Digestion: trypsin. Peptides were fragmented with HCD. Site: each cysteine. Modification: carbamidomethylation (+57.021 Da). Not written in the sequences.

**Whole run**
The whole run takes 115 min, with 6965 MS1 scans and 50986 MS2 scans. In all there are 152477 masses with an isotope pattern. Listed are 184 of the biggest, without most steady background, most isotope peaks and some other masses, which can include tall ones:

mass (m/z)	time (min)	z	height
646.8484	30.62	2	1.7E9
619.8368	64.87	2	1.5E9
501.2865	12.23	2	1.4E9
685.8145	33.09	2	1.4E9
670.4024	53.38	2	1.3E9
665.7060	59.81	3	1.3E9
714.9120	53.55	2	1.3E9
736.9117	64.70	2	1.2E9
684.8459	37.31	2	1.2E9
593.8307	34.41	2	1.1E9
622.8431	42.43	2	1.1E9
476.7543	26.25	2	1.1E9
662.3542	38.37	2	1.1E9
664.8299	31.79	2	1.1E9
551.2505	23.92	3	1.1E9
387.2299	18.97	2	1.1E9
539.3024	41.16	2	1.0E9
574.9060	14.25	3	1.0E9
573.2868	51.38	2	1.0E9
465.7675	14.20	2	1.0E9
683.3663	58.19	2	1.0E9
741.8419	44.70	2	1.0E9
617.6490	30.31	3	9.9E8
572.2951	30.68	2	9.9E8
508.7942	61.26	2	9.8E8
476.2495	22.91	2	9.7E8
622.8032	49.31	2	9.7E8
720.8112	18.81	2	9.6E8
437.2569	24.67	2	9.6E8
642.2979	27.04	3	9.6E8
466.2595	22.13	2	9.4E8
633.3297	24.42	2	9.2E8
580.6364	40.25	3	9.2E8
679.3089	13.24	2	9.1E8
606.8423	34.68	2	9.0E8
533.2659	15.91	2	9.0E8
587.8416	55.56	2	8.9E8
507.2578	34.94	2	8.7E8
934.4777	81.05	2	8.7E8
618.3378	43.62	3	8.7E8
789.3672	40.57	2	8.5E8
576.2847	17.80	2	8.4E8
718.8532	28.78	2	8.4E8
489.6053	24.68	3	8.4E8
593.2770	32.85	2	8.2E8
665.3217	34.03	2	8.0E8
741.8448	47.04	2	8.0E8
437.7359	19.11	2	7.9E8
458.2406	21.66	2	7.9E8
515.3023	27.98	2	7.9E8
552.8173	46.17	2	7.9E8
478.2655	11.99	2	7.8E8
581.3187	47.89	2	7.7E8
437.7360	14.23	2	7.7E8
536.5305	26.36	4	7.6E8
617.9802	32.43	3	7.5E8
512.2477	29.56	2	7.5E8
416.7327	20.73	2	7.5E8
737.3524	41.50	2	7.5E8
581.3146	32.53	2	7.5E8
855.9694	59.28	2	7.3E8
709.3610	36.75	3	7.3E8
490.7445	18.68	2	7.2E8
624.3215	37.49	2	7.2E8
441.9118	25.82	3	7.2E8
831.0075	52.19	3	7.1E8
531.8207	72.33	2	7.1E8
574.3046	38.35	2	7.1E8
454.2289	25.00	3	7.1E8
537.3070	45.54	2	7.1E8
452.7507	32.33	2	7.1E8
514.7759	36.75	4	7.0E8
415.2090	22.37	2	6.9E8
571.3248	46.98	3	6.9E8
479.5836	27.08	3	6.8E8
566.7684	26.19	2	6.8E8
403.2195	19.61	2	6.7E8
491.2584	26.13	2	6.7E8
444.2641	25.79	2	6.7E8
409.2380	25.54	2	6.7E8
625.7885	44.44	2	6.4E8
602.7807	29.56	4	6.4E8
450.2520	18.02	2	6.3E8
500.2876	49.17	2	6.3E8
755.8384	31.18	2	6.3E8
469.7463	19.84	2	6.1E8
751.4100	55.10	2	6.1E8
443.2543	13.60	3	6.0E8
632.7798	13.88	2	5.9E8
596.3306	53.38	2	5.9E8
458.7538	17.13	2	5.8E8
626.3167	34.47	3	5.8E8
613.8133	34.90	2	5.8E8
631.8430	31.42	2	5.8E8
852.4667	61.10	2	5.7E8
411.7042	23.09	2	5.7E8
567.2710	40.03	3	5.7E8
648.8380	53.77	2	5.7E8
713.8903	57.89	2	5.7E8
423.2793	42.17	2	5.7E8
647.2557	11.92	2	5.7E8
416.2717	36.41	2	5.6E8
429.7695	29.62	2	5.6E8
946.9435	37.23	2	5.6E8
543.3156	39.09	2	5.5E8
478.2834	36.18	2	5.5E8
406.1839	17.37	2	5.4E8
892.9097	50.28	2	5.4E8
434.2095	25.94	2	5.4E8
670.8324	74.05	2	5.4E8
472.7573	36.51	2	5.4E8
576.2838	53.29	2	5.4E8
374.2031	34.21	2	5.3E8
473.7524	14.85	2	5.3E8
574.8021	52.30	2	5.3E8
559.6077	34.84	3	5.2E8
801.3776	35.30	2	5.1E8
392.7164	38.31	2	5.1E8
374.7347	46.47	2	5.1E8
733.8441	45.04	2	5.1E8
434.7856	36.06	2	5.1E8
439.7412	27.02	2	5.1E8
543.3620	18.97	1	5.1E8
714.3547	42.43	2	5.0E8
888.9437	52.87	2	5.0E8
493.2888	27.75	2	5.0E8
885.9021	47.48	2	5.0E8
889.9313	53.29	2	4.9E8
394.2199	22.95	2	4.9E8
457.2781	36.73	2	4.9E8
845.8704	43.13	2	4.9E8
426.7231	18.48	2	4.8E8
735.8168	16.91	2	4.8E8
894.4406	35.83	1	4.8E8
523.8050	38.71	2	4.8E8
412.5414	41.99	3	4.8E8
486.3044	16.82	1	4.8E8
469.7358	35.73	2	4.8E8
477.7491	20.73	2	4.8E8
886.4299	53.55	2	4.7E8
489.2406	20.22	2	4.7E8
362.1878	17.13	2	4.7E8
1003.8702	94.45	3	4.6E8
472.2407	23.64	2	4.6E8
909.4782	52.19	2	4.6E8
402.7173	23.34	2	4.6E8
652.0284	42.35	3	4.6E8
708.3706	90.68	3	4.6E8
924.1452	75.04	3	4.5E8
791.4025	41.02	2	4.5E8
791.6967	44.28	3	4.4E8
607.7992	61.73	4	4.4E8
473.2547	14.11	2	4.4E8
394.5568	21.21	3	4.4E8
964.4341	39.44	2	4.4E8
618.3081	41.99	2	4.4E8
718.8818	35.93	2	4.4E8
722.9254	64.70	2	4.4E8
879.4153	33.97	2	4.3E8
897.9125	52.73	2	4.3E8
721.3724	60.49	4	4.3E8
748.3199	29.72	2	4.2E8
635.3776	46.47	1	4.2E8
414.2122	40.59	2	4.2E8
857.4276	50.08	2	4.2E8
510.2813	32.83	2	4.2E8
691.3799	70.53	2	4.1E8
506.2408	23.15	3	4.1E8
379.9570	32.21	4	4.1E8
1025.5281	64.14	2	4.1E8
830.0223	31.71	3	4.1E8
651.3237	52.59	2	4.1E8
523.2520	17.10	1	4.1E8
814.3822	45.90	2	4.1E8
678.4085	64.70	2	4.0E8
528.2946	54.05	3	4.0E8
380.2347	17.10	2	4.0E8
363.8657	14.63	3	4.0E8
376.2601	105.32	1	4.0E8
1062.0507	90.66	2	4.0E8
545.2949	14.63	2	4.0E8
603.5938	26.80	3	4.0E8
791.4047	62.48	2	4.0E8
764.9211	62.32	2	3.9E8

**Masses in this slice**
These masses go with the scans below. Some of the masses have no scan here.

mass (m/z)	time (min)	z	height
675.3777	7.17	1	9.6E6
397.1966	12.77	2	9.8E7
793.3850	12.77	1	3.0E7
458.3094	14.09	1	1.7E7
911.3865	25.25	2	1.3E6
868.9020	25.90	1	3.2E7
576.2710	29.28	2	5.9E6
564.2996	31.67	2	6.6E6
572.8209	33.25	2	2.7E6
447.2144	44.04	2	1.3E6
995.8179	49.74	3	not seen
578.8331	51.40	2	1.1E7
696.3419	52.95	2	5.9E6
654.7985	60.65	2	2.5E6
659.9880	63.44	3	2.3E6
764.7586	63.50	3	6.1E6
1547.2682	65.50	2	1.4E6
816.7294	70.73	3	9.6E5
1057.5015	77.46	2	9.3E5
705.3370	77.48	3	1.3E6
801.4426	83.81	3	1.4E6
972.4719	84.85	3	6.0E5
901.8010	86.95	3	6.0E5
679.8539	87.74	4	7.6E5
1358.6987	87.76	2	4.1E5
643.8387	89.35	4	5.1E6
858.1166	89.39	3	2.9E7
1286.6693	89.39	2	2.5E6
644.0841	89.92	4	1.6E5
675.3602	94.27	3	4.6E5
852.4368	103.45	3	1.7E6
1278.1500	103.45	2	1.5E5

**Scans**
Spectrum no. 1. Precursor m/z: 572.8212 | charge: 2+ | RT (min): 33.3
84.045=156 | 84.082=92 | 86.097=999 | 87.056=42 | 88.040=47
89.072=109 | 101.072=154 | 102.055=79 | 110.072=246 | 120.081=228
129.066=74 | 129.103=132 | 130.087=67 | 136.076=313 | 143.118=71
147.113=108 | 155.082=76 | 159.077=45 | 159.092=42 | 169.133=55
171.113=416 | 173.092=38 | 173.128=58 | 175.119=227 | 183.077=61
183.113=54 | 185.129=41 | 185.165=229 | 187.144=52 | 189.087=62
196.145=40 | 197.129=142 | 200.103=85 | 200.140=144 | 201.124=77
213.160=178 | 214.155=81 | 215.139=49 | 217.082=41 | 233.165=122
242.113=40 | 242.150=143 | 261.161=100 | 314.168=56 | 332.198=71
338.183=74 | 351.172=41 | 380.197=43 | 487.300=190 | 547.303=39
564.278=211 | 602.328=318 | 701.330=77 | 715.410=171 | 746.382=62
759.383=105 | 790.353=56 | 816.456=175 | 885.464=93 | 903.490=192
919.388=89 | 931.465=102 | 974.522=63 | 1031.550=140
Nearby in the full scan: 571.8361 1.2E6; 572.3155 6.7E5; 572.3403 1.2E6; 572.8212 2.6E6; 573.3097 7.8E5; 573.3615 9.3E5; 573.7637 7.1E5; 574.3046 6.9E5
Peak labels:
84.045  imm Q-NH3
86.097  imm L/I
88.040  imm D
101.072  imm Q
129.066  internal GA
143.118  a2
159.077  internal AS
171.113  b2
175.119  y1
187.144  internal TI-CO
189.087  internal ST
197.129  internal TI-H2O
200.103  internal AQ
214.155  a3
215.139  internal TI
242.150  b3
487.300  y4
602.328  y5
715.410  y6
816.456  y7
903.490  y8
974.522  y9
1031.550  y10
Call: LGASTIDAQLR (99%)

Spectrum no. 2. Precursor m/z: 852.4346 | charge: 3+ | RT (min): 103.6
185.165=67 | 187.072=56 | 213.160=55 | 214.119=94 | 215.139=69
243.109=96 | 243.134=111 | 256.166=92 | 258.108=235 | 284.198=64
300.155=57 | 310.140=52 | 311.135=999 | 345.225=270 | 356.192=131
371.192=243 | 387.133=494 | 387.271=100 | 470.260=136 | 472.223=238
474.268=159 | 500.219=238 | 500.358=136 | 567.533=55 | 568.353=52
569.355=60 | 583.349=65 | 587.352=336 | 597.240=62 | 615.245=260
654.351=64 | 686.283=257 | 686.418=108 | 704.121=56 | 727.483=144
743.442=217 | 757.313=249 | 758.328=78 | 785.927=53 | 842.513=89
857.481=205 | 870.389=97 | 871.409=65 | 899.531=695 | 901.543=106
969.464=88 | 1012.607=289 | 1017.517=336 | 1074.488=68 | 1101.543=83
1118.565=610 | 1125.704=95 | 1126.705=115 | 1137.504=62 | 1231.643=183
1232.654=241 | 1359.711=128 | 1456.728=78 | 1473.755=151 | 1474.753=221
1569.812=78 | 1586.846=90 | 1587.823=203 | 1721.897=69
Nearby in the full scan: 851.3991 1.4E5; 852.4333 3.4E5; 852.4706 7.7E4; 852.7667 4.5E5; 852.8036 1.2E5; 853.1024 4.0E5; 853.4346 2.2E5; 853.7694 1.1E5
Peak labels:
185.165  internal LV-CO
187.072  internal DA
213.160  internal LV
215.139  internal LT
243.109  internal NQ
243.134  internal LE
256.166  internal AAL
258.108  internal DAA
284.198  internal ALV
300.155  internal IDA
345.225  y3
356.192  internal LNQ
371.192  internal IDAA
387.133  b4
472.223  a5
474.268  y4
500.219  b5
587.352  y5
597.240  b6-H2O
615.245  b6
686.283  b7
686.418  y6
743.442  y7
757.313  b8
857.481  y8
969.464  b10
1017.517  y9
1101.543  y10-NH3
1118.565  y10
1231.643  y11
1232.654  y11 M+1
1359.711  y12
1456.728  y13-NH3
1473.755  y13
1474.753  y13 M+1
1569.812  y14-NH3
1586.846  y14
Call: [-17.0265]-QSGMIDAALVLNQLTCNGVLEGIR (90%)
Likely co-fragmented peptide: VNPTELEQYNIEILGDNLIVIR [z=3] - b2 214.119, y3 387.271, y4 500.358, b6 654.351, y6 727.483, y7 842.513, y8 899.531, y10 1125.704

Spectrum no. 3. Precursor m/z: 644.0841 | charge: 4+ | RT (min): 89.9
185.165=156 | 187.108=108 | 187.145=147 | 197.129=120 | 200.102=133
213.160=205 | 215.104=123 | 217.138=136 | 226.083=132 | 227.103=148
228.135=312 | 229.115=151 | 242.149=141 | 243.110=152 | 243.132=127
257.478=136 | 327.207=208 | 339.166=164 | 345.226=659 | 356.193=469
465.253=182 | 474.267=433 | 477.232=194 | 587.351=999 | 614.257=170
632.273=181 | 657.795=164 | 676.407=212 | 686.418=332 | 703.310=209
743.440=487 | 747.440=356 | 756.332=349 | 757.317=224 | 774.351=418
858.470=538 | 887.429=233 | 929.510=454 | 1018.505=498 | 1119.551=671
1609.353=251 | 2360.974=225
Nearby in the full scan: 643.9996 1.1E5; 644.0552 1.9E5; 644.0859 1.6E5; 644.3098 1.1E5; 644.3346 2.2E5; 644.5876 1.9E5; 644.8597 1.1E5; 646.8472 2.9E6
Relative to scan 2, this peptide measures about 18.03 Da heavier. The peaks in common include scan 2's y3, y4, y5, y6 and y7.
Peak labels:
185.165  internal LV-CO
213.160  internal LV
228.135  internal LN
242.149  internal QL
243.110  internal NQ
243.132  internal LE
345.226  y3
356.193  internal LNQ
474.267  y4
587.351  y5
614.257  b6-H2O
632.273  b6
686.418  y6
703.310  b7
743.440  y7
756.332  b8-H2O
757.317  b8-NH3
774.351  b8
858.470  y8
887.429  b9
1018.505  y9
1119.551  y10
Call: QSGMIDAALVLNQLTCN[+0.9840]GVLEGIR (99%)

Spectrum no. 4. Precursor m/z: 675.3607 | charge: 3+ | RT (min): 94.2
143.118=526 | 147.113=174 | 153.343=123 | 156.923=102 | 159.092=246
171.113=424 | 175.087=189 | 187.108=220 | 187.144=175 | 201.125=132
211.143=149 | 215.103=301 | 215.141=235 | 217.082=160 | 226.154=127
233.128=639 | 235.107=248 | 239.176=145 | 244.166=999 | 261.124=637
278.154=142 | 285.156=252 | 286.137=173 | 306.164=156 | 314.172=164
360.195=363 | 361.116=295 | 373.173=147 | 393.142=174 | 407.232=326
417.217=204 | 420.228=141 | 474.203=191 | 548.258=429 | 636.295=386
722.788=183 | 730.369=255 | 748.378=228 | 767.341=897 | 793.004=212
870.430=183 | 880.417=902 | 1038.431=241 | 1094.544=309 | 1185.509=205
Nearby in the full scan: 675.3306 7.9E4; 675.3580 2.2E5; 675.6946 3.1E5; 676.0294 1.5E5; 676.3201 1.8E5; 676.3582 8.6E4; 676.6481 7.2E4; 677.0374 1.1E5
Peak labels:
143.118  a2
147.113  y1
171.113  b2
226.154  y2-H2O
244.166  y2
360.195  internal PYV
361.116  internal MND
393.142  internal NDY
407.232  y3
417.217  internal PYVG
474.203  internal IMND
548.258  internal PYVGM
636.295  y5
767.341  y6
880.417  y7
1094.544  y9
Call: GLLPYVGMVTIIMNDYPK (90%)

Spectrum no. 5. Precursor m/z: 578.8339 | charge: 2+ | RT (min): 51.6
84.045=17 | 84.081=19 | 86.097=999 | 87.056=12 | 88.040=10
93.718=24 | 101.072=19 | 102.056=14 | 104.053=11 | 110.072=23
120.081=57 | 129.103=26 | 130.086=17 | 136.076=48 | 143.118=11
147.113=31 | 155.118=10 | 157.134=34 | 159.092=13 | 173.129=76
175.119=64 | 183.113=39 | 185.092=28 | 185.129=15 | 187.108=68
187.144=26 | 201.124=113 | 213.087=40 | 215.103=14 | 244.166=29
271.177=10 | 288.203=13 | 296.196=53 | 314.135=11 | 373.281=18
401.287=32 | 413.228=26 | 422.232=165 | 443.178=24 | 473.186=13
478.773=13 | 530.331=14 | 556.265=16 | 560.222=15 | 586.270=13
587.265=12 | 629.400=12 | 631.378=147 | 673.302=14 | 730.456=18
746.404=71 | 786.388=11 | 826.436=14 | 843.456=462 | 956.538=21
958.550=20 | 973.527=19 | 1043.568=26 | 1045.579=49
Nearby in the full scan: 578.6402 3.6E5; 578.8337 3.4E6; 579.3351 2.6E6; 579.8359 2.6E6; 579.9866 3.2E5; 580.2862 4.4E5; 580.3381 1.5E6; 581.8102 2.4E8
Peak labels:
84.045  imm E-H2O
86.097  imm L/I
88.040  imm D
102.056  imm E
173.129  a2
175.119  y1
183.113  b2-H2O
185.092  internal PD-CO
201.124  b2
213.087  internal PD
271.177  y2-NH3
288.203  y2
296.196  b3-H2O
314.135  internal PDT
401.287  y3
413.228  y7-H2O^2+
422.232  y7^2+
443.178  internal PDTE
478.773  y8^2+
530.331  y4
556.265  internal PDTEI
631.378  y5
746.404  y6
826.436  y7-NH3
843.456  y7
956.538  y8
1043.568  y9
Call: LSIPDTEILR (99%)

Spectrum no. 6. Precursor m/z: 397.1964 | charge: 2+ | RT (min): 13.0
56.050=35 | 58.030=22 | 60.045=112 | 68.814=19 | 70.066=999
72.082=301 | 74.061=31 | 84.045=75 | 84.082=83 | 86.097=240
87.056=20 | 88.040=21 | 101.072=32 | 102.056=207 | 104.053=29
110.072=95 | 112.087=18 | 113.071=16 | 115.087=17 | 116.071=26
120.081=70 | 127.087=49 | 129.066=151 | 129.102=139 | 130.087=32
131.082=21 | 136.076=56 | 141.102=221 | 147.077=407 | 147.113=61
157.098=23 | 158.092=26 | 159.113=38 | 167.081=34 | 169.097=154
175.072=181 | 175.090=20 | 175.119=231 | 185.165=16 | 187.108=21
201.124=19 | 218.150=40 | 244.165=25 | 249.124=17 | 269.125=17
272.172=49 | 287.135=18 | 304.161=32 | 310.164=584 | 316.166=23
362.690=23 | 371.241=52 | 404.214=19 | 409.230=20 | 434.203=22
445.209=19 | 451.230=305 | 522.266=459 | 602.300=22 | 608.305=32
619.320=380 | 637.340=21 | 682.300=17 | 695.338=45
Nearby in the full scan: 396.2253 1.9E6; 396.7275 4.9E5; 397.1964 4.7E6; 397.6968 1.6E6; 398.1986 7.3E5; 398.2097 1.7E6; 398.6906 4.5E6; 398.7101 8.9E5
Peak labels:
60.045  a1
70.066  imm P
84.045  imm E-H2O
102.056  imm E
112.087  imm R-NH3
120.081  imm F
141.102  internal PA-CO
147.077  a2
158.092  y1-NH3
169.097  internal PA
175.072  b2
175.119  y1
287.135  y2-NH3
304.161  y2
310.164  y5^2+
316.166  internal PAF
434.203  y3-NH3
445.209  internal PAFE
451.230  y3
522.266  y4
602.300  y5-NH3
619.320  y5
Call: SSPAFER (99%)

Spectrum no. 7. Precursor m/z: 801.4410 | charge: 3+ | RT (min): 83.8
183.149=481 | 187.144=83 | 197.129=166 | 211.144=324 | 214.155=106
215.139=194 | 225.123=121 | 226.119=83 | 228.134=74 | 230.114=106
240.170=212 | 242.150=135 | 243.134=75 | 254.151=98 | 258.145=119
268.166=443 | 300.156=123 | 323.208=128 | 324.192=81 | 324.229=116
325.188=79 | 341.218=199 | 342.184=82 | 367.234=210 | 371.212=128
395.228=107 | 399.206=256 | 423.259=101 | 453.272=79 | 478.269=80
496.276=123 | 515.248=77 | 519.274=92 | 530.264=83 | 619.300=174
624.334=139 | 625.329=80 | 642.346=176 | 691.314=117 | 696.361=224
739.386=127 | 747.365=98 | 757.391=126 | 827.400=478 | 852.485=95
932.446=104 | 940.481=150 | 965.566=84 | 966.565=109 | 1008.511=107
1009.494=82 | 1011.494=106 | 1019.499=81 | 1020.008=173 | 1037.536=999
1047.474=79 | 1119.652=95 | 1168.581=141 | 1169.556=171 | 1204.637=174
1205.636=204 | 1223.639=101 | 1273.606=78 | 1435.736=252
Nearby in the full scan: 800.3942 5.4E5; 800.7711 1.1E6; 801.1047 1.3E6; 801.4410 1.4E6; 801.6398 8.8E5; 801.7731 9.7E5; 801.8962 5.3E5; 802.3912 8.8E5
Peak labels:
215.139  a2
225.123  b2-H2O
243.134  b2
268.166  internal IPG
300.156  b3
324.229  internal PII
342.184  internal IMP
395.228  b4-H2O
399.206  internal PGIM
496.276  b5-H2O
519.274  y9^2+
624.334  b6-H2O
625.329  b6-NH3
642.346  b6
691.314  internal PIMGYE
696.361  y6
827.400  y7
852.485  b8
940.481  y8
965.566  b9
966.565  b9 M+1
1037.536  y9
1119.652  b11
1168.581  y10
1435.736  y13
Call: EIGITQPIIPGIMPIMGYESIK via the M+2 peak (99%)

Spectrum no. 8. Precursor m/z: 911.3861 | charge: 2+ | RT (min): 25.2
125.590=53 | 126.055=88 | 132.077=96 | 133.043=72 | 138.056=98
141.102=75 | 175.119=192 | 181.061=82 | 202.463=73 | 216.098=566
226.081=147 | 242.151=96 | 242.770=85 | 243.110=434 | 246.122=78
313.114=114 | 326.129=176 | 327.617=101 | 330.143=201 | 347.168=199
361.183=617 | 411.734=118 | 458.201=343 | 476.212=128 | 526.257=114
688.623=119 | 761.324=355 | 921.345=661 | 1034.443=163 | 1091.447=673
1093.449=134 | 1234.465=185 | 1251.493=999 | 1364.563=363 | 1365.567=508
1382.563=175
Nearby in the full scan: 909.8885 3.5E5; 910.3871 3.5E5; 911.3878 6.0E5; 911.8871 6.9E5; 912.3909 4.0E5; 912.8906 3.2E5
Peak labels:
133.043  imm C(cam)
175.119  y1
216.098  b2
242.151  internal QL
243.110  internal QN
313.114  b3-NH3
330.143  b3
361.183  y3
458.201  b4
476.212  y4
761.324  y7
921.345  y8
1034.443  y9
1091.447  y10
1234.465  y11-NH3
1251.493  y11
1364.563  y12
1365.567  y12 M+1
Call: SQNQLCGLCGNNDGER (99%)

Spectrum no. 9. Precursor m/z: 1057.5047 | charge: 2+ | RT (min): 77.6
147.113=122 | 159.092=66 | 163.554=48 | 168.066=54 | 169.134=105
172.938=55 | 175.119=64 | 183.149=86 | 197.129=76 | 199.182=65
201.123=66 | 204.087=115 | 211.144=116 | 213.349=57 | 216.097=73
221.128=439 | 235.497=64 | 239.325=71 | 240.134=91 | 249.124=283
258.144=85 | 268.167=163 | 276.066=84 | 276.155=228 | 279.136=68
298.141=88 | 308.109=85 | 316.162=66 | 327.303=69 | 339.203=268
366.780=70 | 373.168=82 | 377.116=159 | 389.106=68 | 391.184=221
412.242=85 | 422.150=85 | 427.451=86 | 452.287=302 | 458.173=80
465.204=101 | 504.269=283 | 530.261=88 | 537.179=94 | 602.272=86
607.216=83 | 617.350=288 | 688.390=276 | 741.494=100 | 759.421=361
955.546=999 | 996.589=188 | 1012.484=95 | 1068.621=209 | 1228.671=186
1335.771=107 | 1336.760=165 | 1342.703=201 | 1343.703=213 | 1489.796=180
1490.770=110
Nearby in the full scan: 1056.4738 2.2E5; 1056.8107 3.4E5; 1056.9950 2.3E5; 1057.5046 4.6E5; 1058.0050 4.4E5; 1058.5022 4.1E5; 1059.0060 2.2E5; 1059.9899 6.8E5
Peak labels:
147.113  y1
169.134  internal PV-CO
183.149  internal LP-CO
197.129  internal PV
211.144  internal LP
221.128  a2
249.124  b2
258.144  y2-H2O
268.167  internal PVA
276.066  internal DC
276.155  y2
308.109  internal CF
339.203  internal PVAA
373.168  y3-H2O
377.116  internal TDC
391.184  y3
422.150  internal CFN
452.287  internal PVAAI
465.204  b4
504.269  y4
537.179  internal DCFN
607.216  b5-H2O
617.350  y5
688.390  y6
759.421  y7
955.546  y9
1068.621  y10
1228.671  y11
1342.703  y12
1343.703  y12 M+1
1489.796  y13
Call: TFTDCFNCLPVAAIIDEK (99%)

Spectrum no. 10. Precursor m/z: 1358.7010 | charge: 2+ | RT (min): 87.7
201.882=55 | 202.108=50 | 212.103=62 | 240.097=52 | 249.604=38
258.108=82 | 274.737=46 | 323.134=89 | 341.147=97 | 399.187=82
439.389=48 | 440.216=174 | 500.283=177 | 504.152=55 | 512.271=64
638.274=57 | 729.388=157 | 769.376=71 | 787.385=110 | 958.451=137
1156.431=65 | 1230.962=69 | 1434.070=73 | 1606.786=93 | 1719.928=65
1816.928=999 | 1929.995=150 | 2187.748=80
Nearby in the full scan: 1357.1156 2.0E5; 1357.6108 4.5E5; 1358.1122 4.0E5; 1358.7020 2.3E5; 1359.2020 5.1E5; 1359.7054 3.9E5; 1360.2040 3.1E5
Peak labels:
240.097  b2-H2O
258.108  b2
341.147  b3-H2O
440.216  b4-H2O
500.283  y4
729.388  y6
769.376  b7-H2O
787.385  b7
958.451  y8
1606.786  y13
1816.928  y15
1929.995  y16
Call: EQTVSELLPIYMQLLNDQTPEVR (90%)

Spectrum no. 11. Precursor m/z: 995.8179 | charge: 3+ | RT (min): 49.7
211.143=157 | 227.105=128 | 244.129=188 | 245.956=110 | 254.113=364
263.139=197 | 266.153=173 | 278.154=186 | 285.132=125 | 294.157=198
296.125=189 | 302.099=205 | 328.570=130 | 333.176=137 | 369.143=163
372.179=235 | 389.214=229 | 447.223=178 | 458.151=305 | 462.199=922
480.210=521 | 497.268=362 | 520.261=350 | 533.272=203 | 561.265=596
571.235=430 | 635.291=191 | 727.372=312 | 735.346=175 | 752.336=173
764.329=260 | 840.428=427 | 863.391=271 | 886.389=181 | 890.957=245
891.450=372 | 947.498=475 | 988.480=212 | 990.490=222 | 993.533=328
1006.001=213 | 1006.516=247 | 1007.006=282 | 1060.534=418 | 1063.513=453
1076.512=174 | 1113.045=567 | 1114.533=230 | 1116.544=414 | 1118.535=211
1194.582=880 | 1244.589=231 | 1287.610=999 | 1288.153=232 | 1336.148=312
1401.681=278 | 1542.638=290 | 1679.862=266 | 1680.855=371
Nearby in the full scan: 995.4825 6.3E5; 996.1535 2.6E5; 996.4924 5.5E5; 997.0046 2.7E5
Peak labels:
227.105  b2
278.154  y2
296.125  b3-H2O
447.223  internal PSVY
480.210  b5-H2O
727.372  y13^2+
840.428  y15^2+
890.957  y16^2+
947.498  y9
1006.001  y18^2+
1063.513  y19^2+
1113.045  y20^2+
1194.582  y21^2+
1287.610  y23^2+
1336.148  y24^2+
1679.862  y15
1680.855  y15 M+1
Call: EPSPSVYVDTETPEHQQLQNSGGLLMK via the M+1 peak (90%)

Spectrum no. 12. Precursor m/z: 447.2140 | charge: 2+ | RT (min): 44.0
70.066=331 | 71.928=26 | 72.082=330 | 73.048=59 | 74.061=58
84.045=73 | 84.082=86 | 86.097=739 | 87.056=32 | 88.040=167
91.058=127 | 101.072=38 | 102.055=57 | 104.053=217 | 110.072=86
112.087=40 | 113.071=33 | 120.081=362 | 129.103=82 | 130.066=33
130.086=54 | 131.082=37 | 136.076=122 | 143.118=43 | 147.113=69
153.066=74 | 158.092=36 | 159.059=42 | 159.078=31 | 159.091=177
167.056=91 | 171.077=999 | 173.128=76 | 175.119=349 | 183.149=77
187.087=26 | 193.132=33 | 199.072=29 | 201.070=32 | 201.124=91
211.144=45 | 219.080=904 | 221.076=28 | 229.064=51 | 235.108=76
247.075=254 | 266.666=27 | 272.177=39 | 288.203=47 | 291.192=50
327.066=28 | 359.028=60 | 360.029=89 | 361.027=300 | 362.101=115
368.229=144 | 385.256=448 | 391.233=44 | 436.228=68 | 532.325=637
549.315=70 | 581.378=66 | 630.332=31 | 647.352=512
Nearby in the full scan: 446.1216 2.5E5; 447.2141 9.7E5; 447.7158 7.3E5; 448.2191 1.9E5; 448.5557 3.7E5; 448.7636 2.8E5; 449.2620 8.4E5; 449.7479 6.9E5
Peak labels:
70.066  imm P
86.097  imm L/I
88.040  a1
104.053  imm M
112.087  imm R-NH3
120.081  imm F
158.092  y1-NH3
175.119  y1
183.149  internal PI-CO
211.144  internal PI
219.080  a2
229.064  b2-H2O
247.075  b2
266.666  y4^2+
288.203  y2
362.101  b3
368.229  y3-NH3
385.256  y3
532.325  y4
647.352  y5
Call: DMDFPIR (99%)

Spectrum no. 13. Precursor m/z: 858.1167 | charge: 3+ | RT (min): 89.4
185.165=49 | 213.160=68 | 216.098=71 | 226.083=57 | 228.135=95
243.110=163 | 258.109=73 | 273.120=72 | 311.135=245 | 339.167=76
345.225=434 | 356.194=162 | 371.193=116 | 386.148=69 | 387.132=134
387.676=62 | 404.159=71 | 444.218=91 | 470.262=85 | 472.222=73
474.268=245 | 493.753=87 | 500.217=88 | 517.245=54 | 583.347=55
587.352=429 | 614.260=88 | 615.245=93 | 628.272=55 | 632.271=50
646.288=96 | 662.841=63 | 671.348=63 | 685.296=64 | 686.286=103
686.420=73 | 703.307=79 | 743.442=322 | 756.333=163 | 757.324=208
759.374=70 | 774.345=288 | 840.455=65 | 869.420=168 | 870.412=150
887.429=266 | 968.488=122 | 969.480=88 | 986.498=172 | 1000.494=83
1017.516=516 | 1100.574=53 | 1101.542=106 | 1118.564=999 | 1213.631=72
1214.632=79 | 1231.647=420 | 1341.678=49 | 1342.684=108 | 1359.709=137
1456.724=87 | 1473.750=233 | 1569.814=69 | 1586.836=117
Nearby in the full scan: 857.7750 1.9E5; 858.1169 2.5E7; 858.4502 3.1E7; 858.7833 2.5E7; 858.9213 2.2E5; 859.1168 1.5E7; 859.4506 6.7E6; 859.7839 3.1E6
Relative to scan 3, this peptide measures about 0.98 Da lighter. Shared peaks include scan 3's b7, b8, b9, y3, y4, y5, y6 and y7. Shifted by that mass: scan 3's y9 to 1017.516, y10 to 1118.564.
Peak labels:
185.165  internal LV-CO
213.160  internal LV
216.098  b2
228.135  internal LN
243.110  internal NQ
258.109  internal DAA
273.120  b3
345.225  y3
356.194  internal LNQ
371.193  internal IDAA
386.148  b4-H2O
387.132  b4-NH3
404.159  b4
474.268  y4
500.217  b5-NH3
517.245  b5
587.352  y5
614.260  b6-H2O
615.245  b6-NH3
632.271  b6
671.348  y12-H2O^2+
685.296  b7-H2O
686.286  b7-NH3
686.420  y6
703.307  b7
743.442  y7
756.333  b8-H2O
757.324  b8-NH3
774.345  b8
840.455  y8-NH3
869.420  b9-H2O
870.412  b9-NH3
887.429  b9
968.488  b10-H2O
969.480  b10-NH3
986.498  b10
1000.494  y9-NH3
1017.516  y9
1101.542  y10-NH3
1118.564  y10
1213.631  b12
1214.632  y11-NH3
1231.647  y11
1341.678  b13
1342.684  y12-NH3
1359.709  y12
1456.724  y13-NH3
1473.750  y13
1569.814  y14-NH3
1586.836  y14
Call: QSGMIDAALVLNQLTCNGVLEGIR (99%)

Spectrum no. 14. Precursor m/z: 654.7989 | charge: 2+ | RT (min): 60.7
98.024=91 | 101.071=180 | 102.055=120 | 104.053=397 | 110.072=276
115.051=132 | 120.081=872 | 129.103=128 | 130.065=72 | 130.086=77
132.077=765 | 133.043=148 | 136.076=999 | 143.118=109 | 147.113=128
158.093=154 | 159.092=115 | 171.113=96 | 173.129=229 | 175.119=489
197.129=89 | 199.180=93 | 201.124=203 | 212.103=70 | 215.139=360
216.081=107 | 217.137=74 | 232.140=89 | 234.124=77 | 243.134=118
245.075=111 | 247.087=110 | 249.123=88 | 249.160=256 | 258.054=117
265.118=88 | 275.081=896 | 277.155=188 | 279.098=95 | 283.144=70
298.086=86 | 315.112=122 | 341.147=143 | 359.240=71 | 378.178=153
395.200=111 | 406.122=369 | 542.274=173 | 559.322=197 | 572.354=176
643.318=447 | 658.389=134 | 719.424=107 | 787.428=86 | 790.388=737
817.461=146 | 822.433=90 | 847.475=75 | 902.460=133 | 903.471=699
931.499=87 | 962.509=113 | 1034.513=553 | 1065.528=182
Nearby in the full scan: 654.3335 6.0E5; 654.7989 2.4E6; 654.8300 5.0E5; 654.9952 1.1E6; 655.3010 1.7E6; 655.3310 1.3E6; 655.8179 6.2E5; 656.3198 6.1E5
Peak labels:
104.053  imm M
120.081  imm F
133.043  imm C(cam)
136.076  imm Y
158.093  y1-NH3
175.119  y1
232.140  y2
247.087  a2
249.123  internal FT
258.054  b2-NH3
275.081  b2
378.178  y3-NH3
395.200  y3
406.122  b3
542.274  y4
643.318  y5
790.388  y6
903.471  y7
1034.513  y8
Call: NCMLFTFYGR (99%)
Likely co-fragmented peptide: ELYDEVAEALR [z=2] - b2 243.134, y3 359.240, y5 559.322, y6 658.389, y7 787.428, y8 902.460, y9 1065.528

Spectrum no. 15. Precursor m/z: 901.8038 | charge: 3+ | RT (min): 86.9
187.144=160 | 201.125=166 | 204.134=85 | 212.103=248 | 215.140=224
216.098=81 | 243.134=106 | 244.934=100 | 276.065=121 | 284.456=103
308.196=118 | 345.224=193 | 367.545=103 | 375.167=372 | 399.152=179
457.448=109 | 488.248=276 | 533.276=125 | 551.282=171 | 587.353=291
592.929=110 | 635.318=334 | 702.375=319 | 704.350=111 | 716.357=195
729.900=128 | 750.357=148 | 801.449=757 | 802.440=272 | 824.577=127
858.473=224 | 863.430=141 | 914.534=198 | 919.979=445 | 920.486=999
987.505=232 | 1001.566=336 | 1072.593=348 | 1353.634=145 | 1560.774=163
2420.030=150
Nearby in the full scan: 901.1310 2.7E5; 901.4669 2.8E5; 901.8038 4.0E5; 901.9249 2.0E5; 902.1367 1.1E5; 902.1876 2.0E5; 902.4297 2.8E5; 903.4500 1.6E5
Peak labels:
201.125  a2
308.196  internal PPI
345.224  y3
375.167  internal PNY
488.248  internal LPNY
551.282  internal PPINE
587.353  y5
635.318  internal PNYLF
702.375  y6
716.357  b6
801.449  y7
863.430  b7
914.534  y8
919.979  y17^2+
920.486  y17^2+ M+1
1001.566  y9
1072.593  y10
Call: DLPNYLFPPINESEASIVDIEAVR via the M+2 peak (90%)

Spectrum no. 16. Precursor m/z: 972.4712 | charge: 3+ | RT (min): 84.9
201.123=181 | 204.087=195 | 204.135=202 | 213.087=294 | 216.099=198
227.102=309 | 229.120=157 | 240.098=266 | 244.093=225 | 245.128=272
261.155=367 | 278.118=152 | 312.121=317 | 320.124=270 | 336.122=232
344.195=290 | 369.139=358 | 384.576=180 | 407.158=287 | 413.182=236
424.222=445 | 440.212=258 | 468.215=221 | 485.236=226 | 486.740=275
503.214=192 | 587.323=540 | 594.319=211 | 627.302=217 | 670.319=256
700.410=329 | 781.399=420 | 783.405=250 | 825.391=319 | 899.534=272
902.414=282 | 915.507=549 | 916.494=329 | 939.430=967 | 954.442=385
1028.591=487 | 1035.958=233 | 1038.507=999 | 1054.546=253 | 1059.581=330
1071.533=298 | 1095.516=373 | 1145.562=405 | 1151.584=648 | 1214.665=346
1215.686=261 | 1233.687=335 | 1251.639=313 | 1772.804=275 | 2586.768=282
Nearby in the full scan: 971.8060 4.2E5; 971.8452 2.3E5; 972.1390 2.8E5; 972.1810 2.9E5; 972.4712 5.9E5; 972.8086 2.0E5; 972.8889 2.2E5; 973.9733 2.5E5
Peak labels:
204.135  y2
240.098  b2-NH3
244.093  internal DAG
261.155  y3
336.122  internal GYD
369.139  b3-NH3
407.158  internal DAGY
424.222  y4
468.215  b4-NH3
485.236  b4
594.319  y6
825.391  y8
939.430  y9
954.442  b9-H2O
1038.507  y10
1071.533  b10
1151.584  y11
Call: QQEVTSLDAVADAGYDVIVNCAGLYGGK via the M+2 peak (90%)

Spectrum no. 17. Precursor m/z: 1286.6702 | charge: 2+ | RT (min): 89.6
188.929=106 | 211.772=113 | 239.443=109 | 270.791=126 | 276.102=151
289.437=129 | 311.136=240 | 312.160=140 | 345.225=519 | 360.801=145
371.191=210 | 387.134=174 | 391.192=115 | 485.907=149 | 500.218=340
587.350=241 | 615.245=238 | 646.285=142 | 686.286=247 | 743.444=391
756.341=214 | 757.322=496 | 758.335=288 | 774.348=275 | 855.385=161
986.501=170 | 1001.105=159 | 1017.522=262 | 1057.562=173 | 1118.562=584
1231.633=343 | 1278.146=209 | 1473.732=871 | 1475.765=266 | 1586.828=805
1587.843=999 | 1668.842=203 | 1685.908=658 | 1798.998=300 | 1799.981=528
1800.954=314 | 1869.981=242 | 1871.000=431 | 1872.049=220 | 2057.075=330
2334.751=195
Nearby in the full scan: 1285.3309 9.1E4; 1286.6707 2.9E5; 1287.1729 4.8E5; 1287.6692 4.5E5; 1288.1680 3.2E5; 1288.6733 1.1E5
Same neutral mass as scan 13, in a different charge state and at about the same time. The peaks in common include that scan's y3, y5, y7, y9, y10, y11, y13 and y14.
Peak labels:
276.102  internal SGM
345.225  y3
371.191  internal IDAA
387.134  b4-NH3
500.218  b5-NH3
587.350  y5
615.245  b6-NH3
686.286  b7-NH3
743.444  y7
756.341  b8-H2O
757.322  b8-NH3
774.348  b8
986.501  b10
1017.522  y9
1118.562  y10
1231.633  y11
1278.146  precursor-NH3^2+
1473.732  y13
1586.828  y14
1587.843  y14 M+1
1668.842  y15-NH3
1685.908  y15
1798.998  y16
Call: QSGMIDAALVLNQLTCNGVLEGIR (90%)

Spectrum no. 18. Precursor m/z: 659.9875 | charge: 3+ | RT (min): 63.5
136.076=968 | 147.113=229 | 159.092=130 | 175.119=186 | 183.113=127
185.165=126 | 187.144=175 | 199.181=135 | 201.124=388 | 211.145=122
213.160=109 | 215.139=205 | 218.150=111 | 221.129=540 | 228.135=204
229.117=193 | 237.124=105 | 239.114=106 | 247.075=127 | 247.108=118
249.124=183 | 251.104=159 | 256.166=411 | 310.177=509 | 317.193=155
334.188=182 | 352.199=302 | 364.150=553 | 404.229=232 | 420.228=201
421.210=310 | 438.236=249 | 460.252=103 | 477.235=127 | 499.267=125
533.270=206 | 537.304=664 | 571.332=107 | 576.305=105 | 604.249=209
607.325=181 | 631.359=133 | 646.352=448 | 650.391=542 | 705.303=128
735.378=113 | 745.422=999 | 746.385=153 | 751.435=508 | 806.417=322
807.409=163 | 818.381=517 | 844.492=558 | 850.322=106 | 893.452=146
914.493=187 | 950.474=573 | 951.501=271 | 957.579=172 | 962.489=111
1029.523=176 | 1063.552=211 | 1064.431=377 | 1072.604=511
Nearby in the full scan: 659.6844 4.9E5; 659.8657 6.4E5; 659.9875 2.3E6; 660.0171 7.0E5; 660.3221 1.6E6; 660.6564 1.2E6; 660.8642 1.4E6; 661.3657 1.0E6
Peak labels:
136.076  imm Y
147.113  y1
187.144  a2
215.139  b2
310.177  y2
334.188  b3-H2O
352.199  b3
420.228  y3-H2O
421.210  y3-NH3
438.236  y3
499.267  b4
537.304  y4
650.391  y5
751.435  y6
818.381  b7
914.493  y7
1029.523  y8
Call: ITHFGFDMDYTLVQYK (99%)
Likely co-fragmented peptide: TFDLVVLTDAAR [z=2] - y1 175.119, b2 249.124, y3 317.193, b3 364.150, b4 477.235, y5 533.270, b5 576.305, y6 646.352, y7 745.422, y8 844.492, y9 957.579, y10 1072.604

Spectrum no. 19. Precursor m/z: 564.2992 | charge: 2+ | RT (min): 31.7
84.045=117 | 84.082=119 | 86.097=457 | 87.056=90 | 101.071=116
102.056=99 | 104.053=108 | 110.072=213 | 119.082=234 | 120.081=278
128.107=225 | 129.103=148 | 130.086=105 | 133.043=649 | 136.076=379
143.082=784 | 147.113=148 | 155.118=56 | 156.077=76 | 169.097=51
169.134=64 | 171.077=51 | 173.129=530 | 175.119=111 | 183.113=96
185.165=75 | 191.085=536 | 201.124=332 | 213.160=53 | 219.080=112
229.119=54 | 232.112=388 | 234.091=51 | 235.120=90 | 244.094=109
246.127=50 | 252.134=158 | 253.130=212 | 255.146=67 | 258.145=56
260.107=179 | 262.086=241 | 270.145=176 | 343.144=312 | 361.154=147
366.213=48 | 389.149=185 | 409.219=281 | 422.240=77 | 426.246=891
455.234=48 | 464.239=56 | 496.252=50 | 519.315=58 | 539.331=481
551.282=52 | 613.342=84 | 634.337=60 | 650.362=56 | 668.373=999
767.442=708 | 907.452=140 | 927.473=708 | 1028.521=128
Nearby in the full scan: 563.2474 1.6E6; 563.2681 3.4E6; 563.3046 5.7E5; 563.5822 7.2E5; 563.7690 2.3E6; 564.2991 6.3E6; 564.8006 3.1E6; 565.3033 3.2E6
Peak labels:
84.045  imm E-H2O
86.097  imm L/I
102.056  imm E
133.043  imm C(cam)
173.129  a2
175.119  y1
183.113  b2-H2O
201.124  b2
229.119  internal VE
232.112  internal CV-CO
234.091  internal TC-CO
252.134  internal PGP
255.146  y2-NH3
260.107  internal CV
262.086  internal TC
343.144  b3-H2O
361.154  b3
389.149  internal CVE
409.219  y4-NH3
426.246  y4
455.234  y8-H2O^2+
464.239  y8^2+
539.331  y5
650.362  y6-H2O
668.373  y6
767.442  y7
927.473  y8
1028.521  y9
Call: VTCVELPGPR (99%)

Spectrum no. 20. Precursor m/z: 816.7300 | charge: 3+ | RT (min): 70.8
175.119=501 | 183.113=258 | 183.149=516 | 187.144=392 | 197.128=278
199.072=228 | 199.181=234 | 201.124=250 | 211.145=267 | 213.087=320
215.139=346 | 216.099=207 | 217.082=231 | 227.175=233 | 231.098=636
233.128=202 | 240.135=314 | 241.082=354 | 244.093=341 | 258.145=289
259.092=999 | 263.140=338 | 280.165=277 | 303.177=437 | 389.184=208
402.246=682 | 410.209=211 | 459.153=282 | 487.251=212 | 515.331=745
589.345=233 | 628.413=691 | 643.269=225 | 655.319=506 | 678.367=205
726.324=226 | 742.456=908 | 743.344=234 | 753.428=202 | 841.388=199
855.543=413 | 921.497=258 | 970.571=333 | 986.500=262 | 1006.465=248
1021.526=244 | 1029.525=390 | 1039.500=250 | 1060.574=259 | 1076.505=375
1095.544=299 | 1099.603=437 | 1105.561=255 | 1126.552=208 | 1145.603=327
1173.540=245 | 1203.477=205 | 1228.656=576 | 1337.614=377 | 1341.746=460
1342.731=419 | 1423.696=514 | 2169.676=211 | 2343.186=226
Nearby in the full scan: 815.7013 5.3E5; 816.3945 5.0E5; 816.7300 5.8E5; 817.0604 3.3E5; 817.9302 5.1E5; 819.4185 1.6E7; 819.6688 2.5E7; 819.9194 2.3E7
Peak labels:
175.119  y1
199.072  internal SE-H2O
199.181  internal LL-CO
216.099  internal DQ-CO
217.082  internal SE
227.175  internal LL
231.098  a2
241.082  b2-H2O
244.093  internal DQ
259.092  b2
303.177  y2
402.246  y3
459.153  b4-H2O
515.331  y4
628.413  y5
742.456  y6
855.543  y7
921.497  y15^2+
970.571  y8
1029.525  y17^2+
1099.603  y9
1228.656  y10
1341.746  y11
Call: EEMSEEDQKLEEDLNLLVQR via the M+1 peak (99%)

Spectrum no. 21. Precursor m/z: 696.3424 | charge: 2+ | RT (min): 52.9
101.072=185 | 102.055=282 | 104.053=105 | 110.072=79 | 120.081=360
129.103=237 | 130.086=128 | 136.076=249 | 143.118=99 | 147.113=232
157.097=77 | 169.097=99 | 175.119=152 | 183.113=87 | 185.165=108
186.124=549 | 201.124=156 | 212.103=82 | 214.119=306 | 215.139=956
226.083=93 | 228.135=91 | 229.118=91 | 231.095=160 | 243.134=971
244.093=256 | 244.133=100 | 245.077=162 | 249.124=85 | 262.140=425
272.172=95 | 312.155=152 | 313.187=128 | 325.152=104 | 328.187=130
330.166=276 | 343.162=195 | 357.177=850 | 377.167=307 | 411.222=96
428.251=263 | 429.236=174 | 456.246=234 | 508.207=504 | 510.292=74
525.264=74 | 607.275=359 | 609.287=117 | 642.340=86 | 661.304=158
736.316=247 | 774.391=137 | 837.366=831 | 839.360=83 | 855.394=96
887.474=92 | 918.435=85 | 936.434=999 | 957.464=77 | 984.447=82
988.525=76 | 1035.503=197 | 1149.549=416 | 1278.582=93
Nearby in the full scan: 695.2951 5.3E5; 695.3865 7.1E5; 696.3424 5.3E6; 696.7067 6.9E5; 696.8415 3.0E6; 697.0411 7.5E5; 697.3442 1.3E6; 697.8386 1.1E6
Peak labels:
102.055  imm E
104.053  imm M
129.103  y1-H2O
130.086  y1-NH3
147.113  y1
183.113  internal VT-H2O
186.124  internal NV-CO
201.124  internal VT
214.119  internal NV
215.139  a2
226.083  internal EN-H2O
229.118  internal EV
231.095  internal TE
243.134  b2
244.093  internal EN
262.140  y2
312.155  internal VTE-H2O
313.187  internal NVV
325.152  internal ENV-H2O
330.166  internal VTE
343.162  internal ENV
357.177  b3
377.167  y3
428.251  a4
429.236  internal VVTE
456.246  b4
508.207  y4
607.275  y5
736.316  y6
837.366  y7
936.434  y8
1035.503  y9
1149.549  y10
1278.582  y11
Call: IENVVTEVMDDK (99%)

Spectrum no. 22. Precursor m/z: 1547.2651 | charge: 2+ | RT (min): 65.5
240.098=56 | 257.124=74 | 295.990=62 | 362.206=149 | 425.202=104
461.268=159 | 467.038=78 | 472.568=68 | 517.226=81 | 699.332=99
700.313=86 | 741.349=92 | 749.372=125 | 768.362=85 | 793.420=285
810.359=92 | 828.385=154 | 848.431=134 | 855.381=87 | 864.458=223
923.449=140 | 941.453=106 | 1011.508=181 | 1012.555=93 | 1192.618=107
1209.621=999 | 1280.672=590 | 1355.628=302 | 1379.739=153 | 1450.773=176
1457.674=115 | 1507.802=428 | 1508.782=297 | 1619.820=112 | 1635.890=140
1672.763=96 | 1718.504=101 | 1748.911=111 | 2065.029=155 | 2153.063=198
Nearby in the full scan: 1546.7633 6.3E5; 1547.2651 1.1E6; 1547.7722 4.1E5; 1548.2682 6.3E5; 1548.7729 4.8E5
Peak labels:
257.124  internal QQ
362.206  y3
425.202  b4-H2O
461.268  y4
700.313  b6
793.420  y7
810.359  b7-H2O
828.385  b7
864.458  y8
923.449  b8-H2O
941.453  b8
1011.508  y9
1192.618  y11-NH3
1209.621  y11
1280.672  y12
1379.739  y13
1450.773  y14
1457.674  b13
1507.802  y15
1748.911  y17
2065.029  y20
Call: EIEAEQQLSSDNLQGAVAPTFAGFQVTNK via the M+1 peak (95%)

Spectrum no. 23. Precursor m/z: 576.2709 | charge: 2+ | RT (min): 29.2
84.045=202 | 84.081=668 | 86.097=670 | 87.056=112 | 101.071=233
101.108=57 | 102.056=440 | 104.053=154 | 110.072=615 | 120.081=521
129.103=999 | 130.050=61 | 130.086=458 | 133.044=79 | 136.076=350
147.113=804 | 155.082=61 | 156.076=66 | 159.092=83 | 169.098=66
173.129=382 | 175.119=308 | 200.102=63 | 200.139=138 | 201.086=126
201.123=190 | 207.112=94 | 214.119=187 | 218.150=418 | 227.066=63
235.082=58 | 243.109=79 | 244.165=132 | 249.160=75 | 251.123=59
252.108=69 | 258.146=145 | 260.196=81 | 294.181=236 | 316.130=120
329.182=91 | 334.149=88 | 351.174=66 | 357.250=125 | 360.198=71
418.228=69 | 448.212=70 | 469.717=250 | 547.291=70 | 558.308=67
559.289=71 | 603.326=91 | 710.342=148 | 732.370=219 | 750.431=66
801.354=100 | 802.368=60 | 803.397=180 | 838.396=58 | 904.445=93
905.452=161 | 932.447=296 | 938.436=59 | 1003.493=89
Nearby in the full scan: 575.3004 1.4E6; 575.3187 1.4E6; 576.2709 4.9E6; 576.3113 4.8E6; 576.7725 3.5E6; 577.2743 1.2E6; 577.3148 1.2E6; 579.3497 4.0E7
Peak labels:
84.045  imm E-H2O
84.081  imm K-NH3
87.056  imm N
101.108  imm K
102.056  imm E
110.072  imm H
120.081  imm F
129.103  y1-H2O
130.086  y1-NH3
133.044  imm C(cam)
147.113  y1
214.119  b2
294.181  y2
334.149  b3-NH3
351.174  b3
469.717  y7^2+
801.354  y6
938.436  y7
Call: VNHFCAEFK (95%)

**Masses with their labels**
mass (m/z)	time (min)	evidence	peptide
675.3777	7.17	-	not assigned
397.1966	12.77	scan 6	SSPAFER
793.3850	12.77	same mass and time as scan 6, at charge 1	SSPAFER
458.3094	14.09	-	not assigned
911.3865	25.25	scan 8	SQNQLCGLCGNNDGER
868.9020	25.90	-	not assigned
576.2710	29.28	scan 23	VNHFCAEFK
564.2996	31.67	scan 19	VTCVELPGPR
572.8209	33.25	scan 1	LGASTIDAQLR
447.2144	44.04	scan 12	DMDFPIR
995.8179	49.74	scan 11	EPSPSVYVDTETPEHQQLQNSGGLLMK via the M+1 peak
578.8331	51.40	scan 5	LSIPDTEILR
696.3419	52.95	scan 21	IENVVTEVMDDK
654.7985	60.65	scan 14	NCMLFTFYGR
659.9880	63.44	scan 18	ITHFGFDMDYTLVQYK
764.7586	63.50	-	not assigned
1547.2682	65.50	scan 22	EIEAEQQLSSDNLQGAVAPTFAGFQVTNK via the M+1 peak
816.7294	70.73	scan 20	EEMSEEDQKLEEDLNLLVQR via the M+1 peak
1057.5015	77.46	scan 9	TFTDCFNCLPVAAIIDEK
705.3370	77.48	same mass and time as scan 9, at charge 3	TFTDCFNCLPVAAIIDEK
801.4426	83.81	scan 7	EIGITQPIIPGIMPIMGYESIK via the M+2 peak
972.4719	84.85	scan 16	QQEVTSLDAVADAGYDVIVNCAGLYGGK via the M+2 peak
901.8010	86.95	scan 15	DLPNYLFPPINESEASIVDIEAVR via the M+2 peak
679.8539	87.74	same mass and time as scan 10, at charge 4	EQTVSELLPIYMQLLNDQTPEVR
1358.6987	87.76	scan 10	EQTVSELLPIYMQLLNDQTPEVR
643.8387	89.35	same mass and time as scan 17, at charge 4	QSGMIDAALVLNQLTCNGVLEGIR
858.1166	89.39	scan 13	QSGMIDAALVLNQLTCNGVLEGIR
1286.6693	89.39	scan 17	QSGMIDAALVLNQLTCNGVLEGIR
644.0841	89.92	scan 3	QSGMIDAALVLNQLTCN[+0.9840]GVLEGIR
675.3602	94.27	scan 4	GLLPYVGMVTIIMNDYPK
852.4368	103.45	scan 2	[-17.0265]-QSGMIDAALVLNQLTCNGVLEGIR
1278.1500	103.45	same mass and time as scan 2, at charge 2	[-17.0265]-QSGMIDAALVLNQLTCNGVLEGIR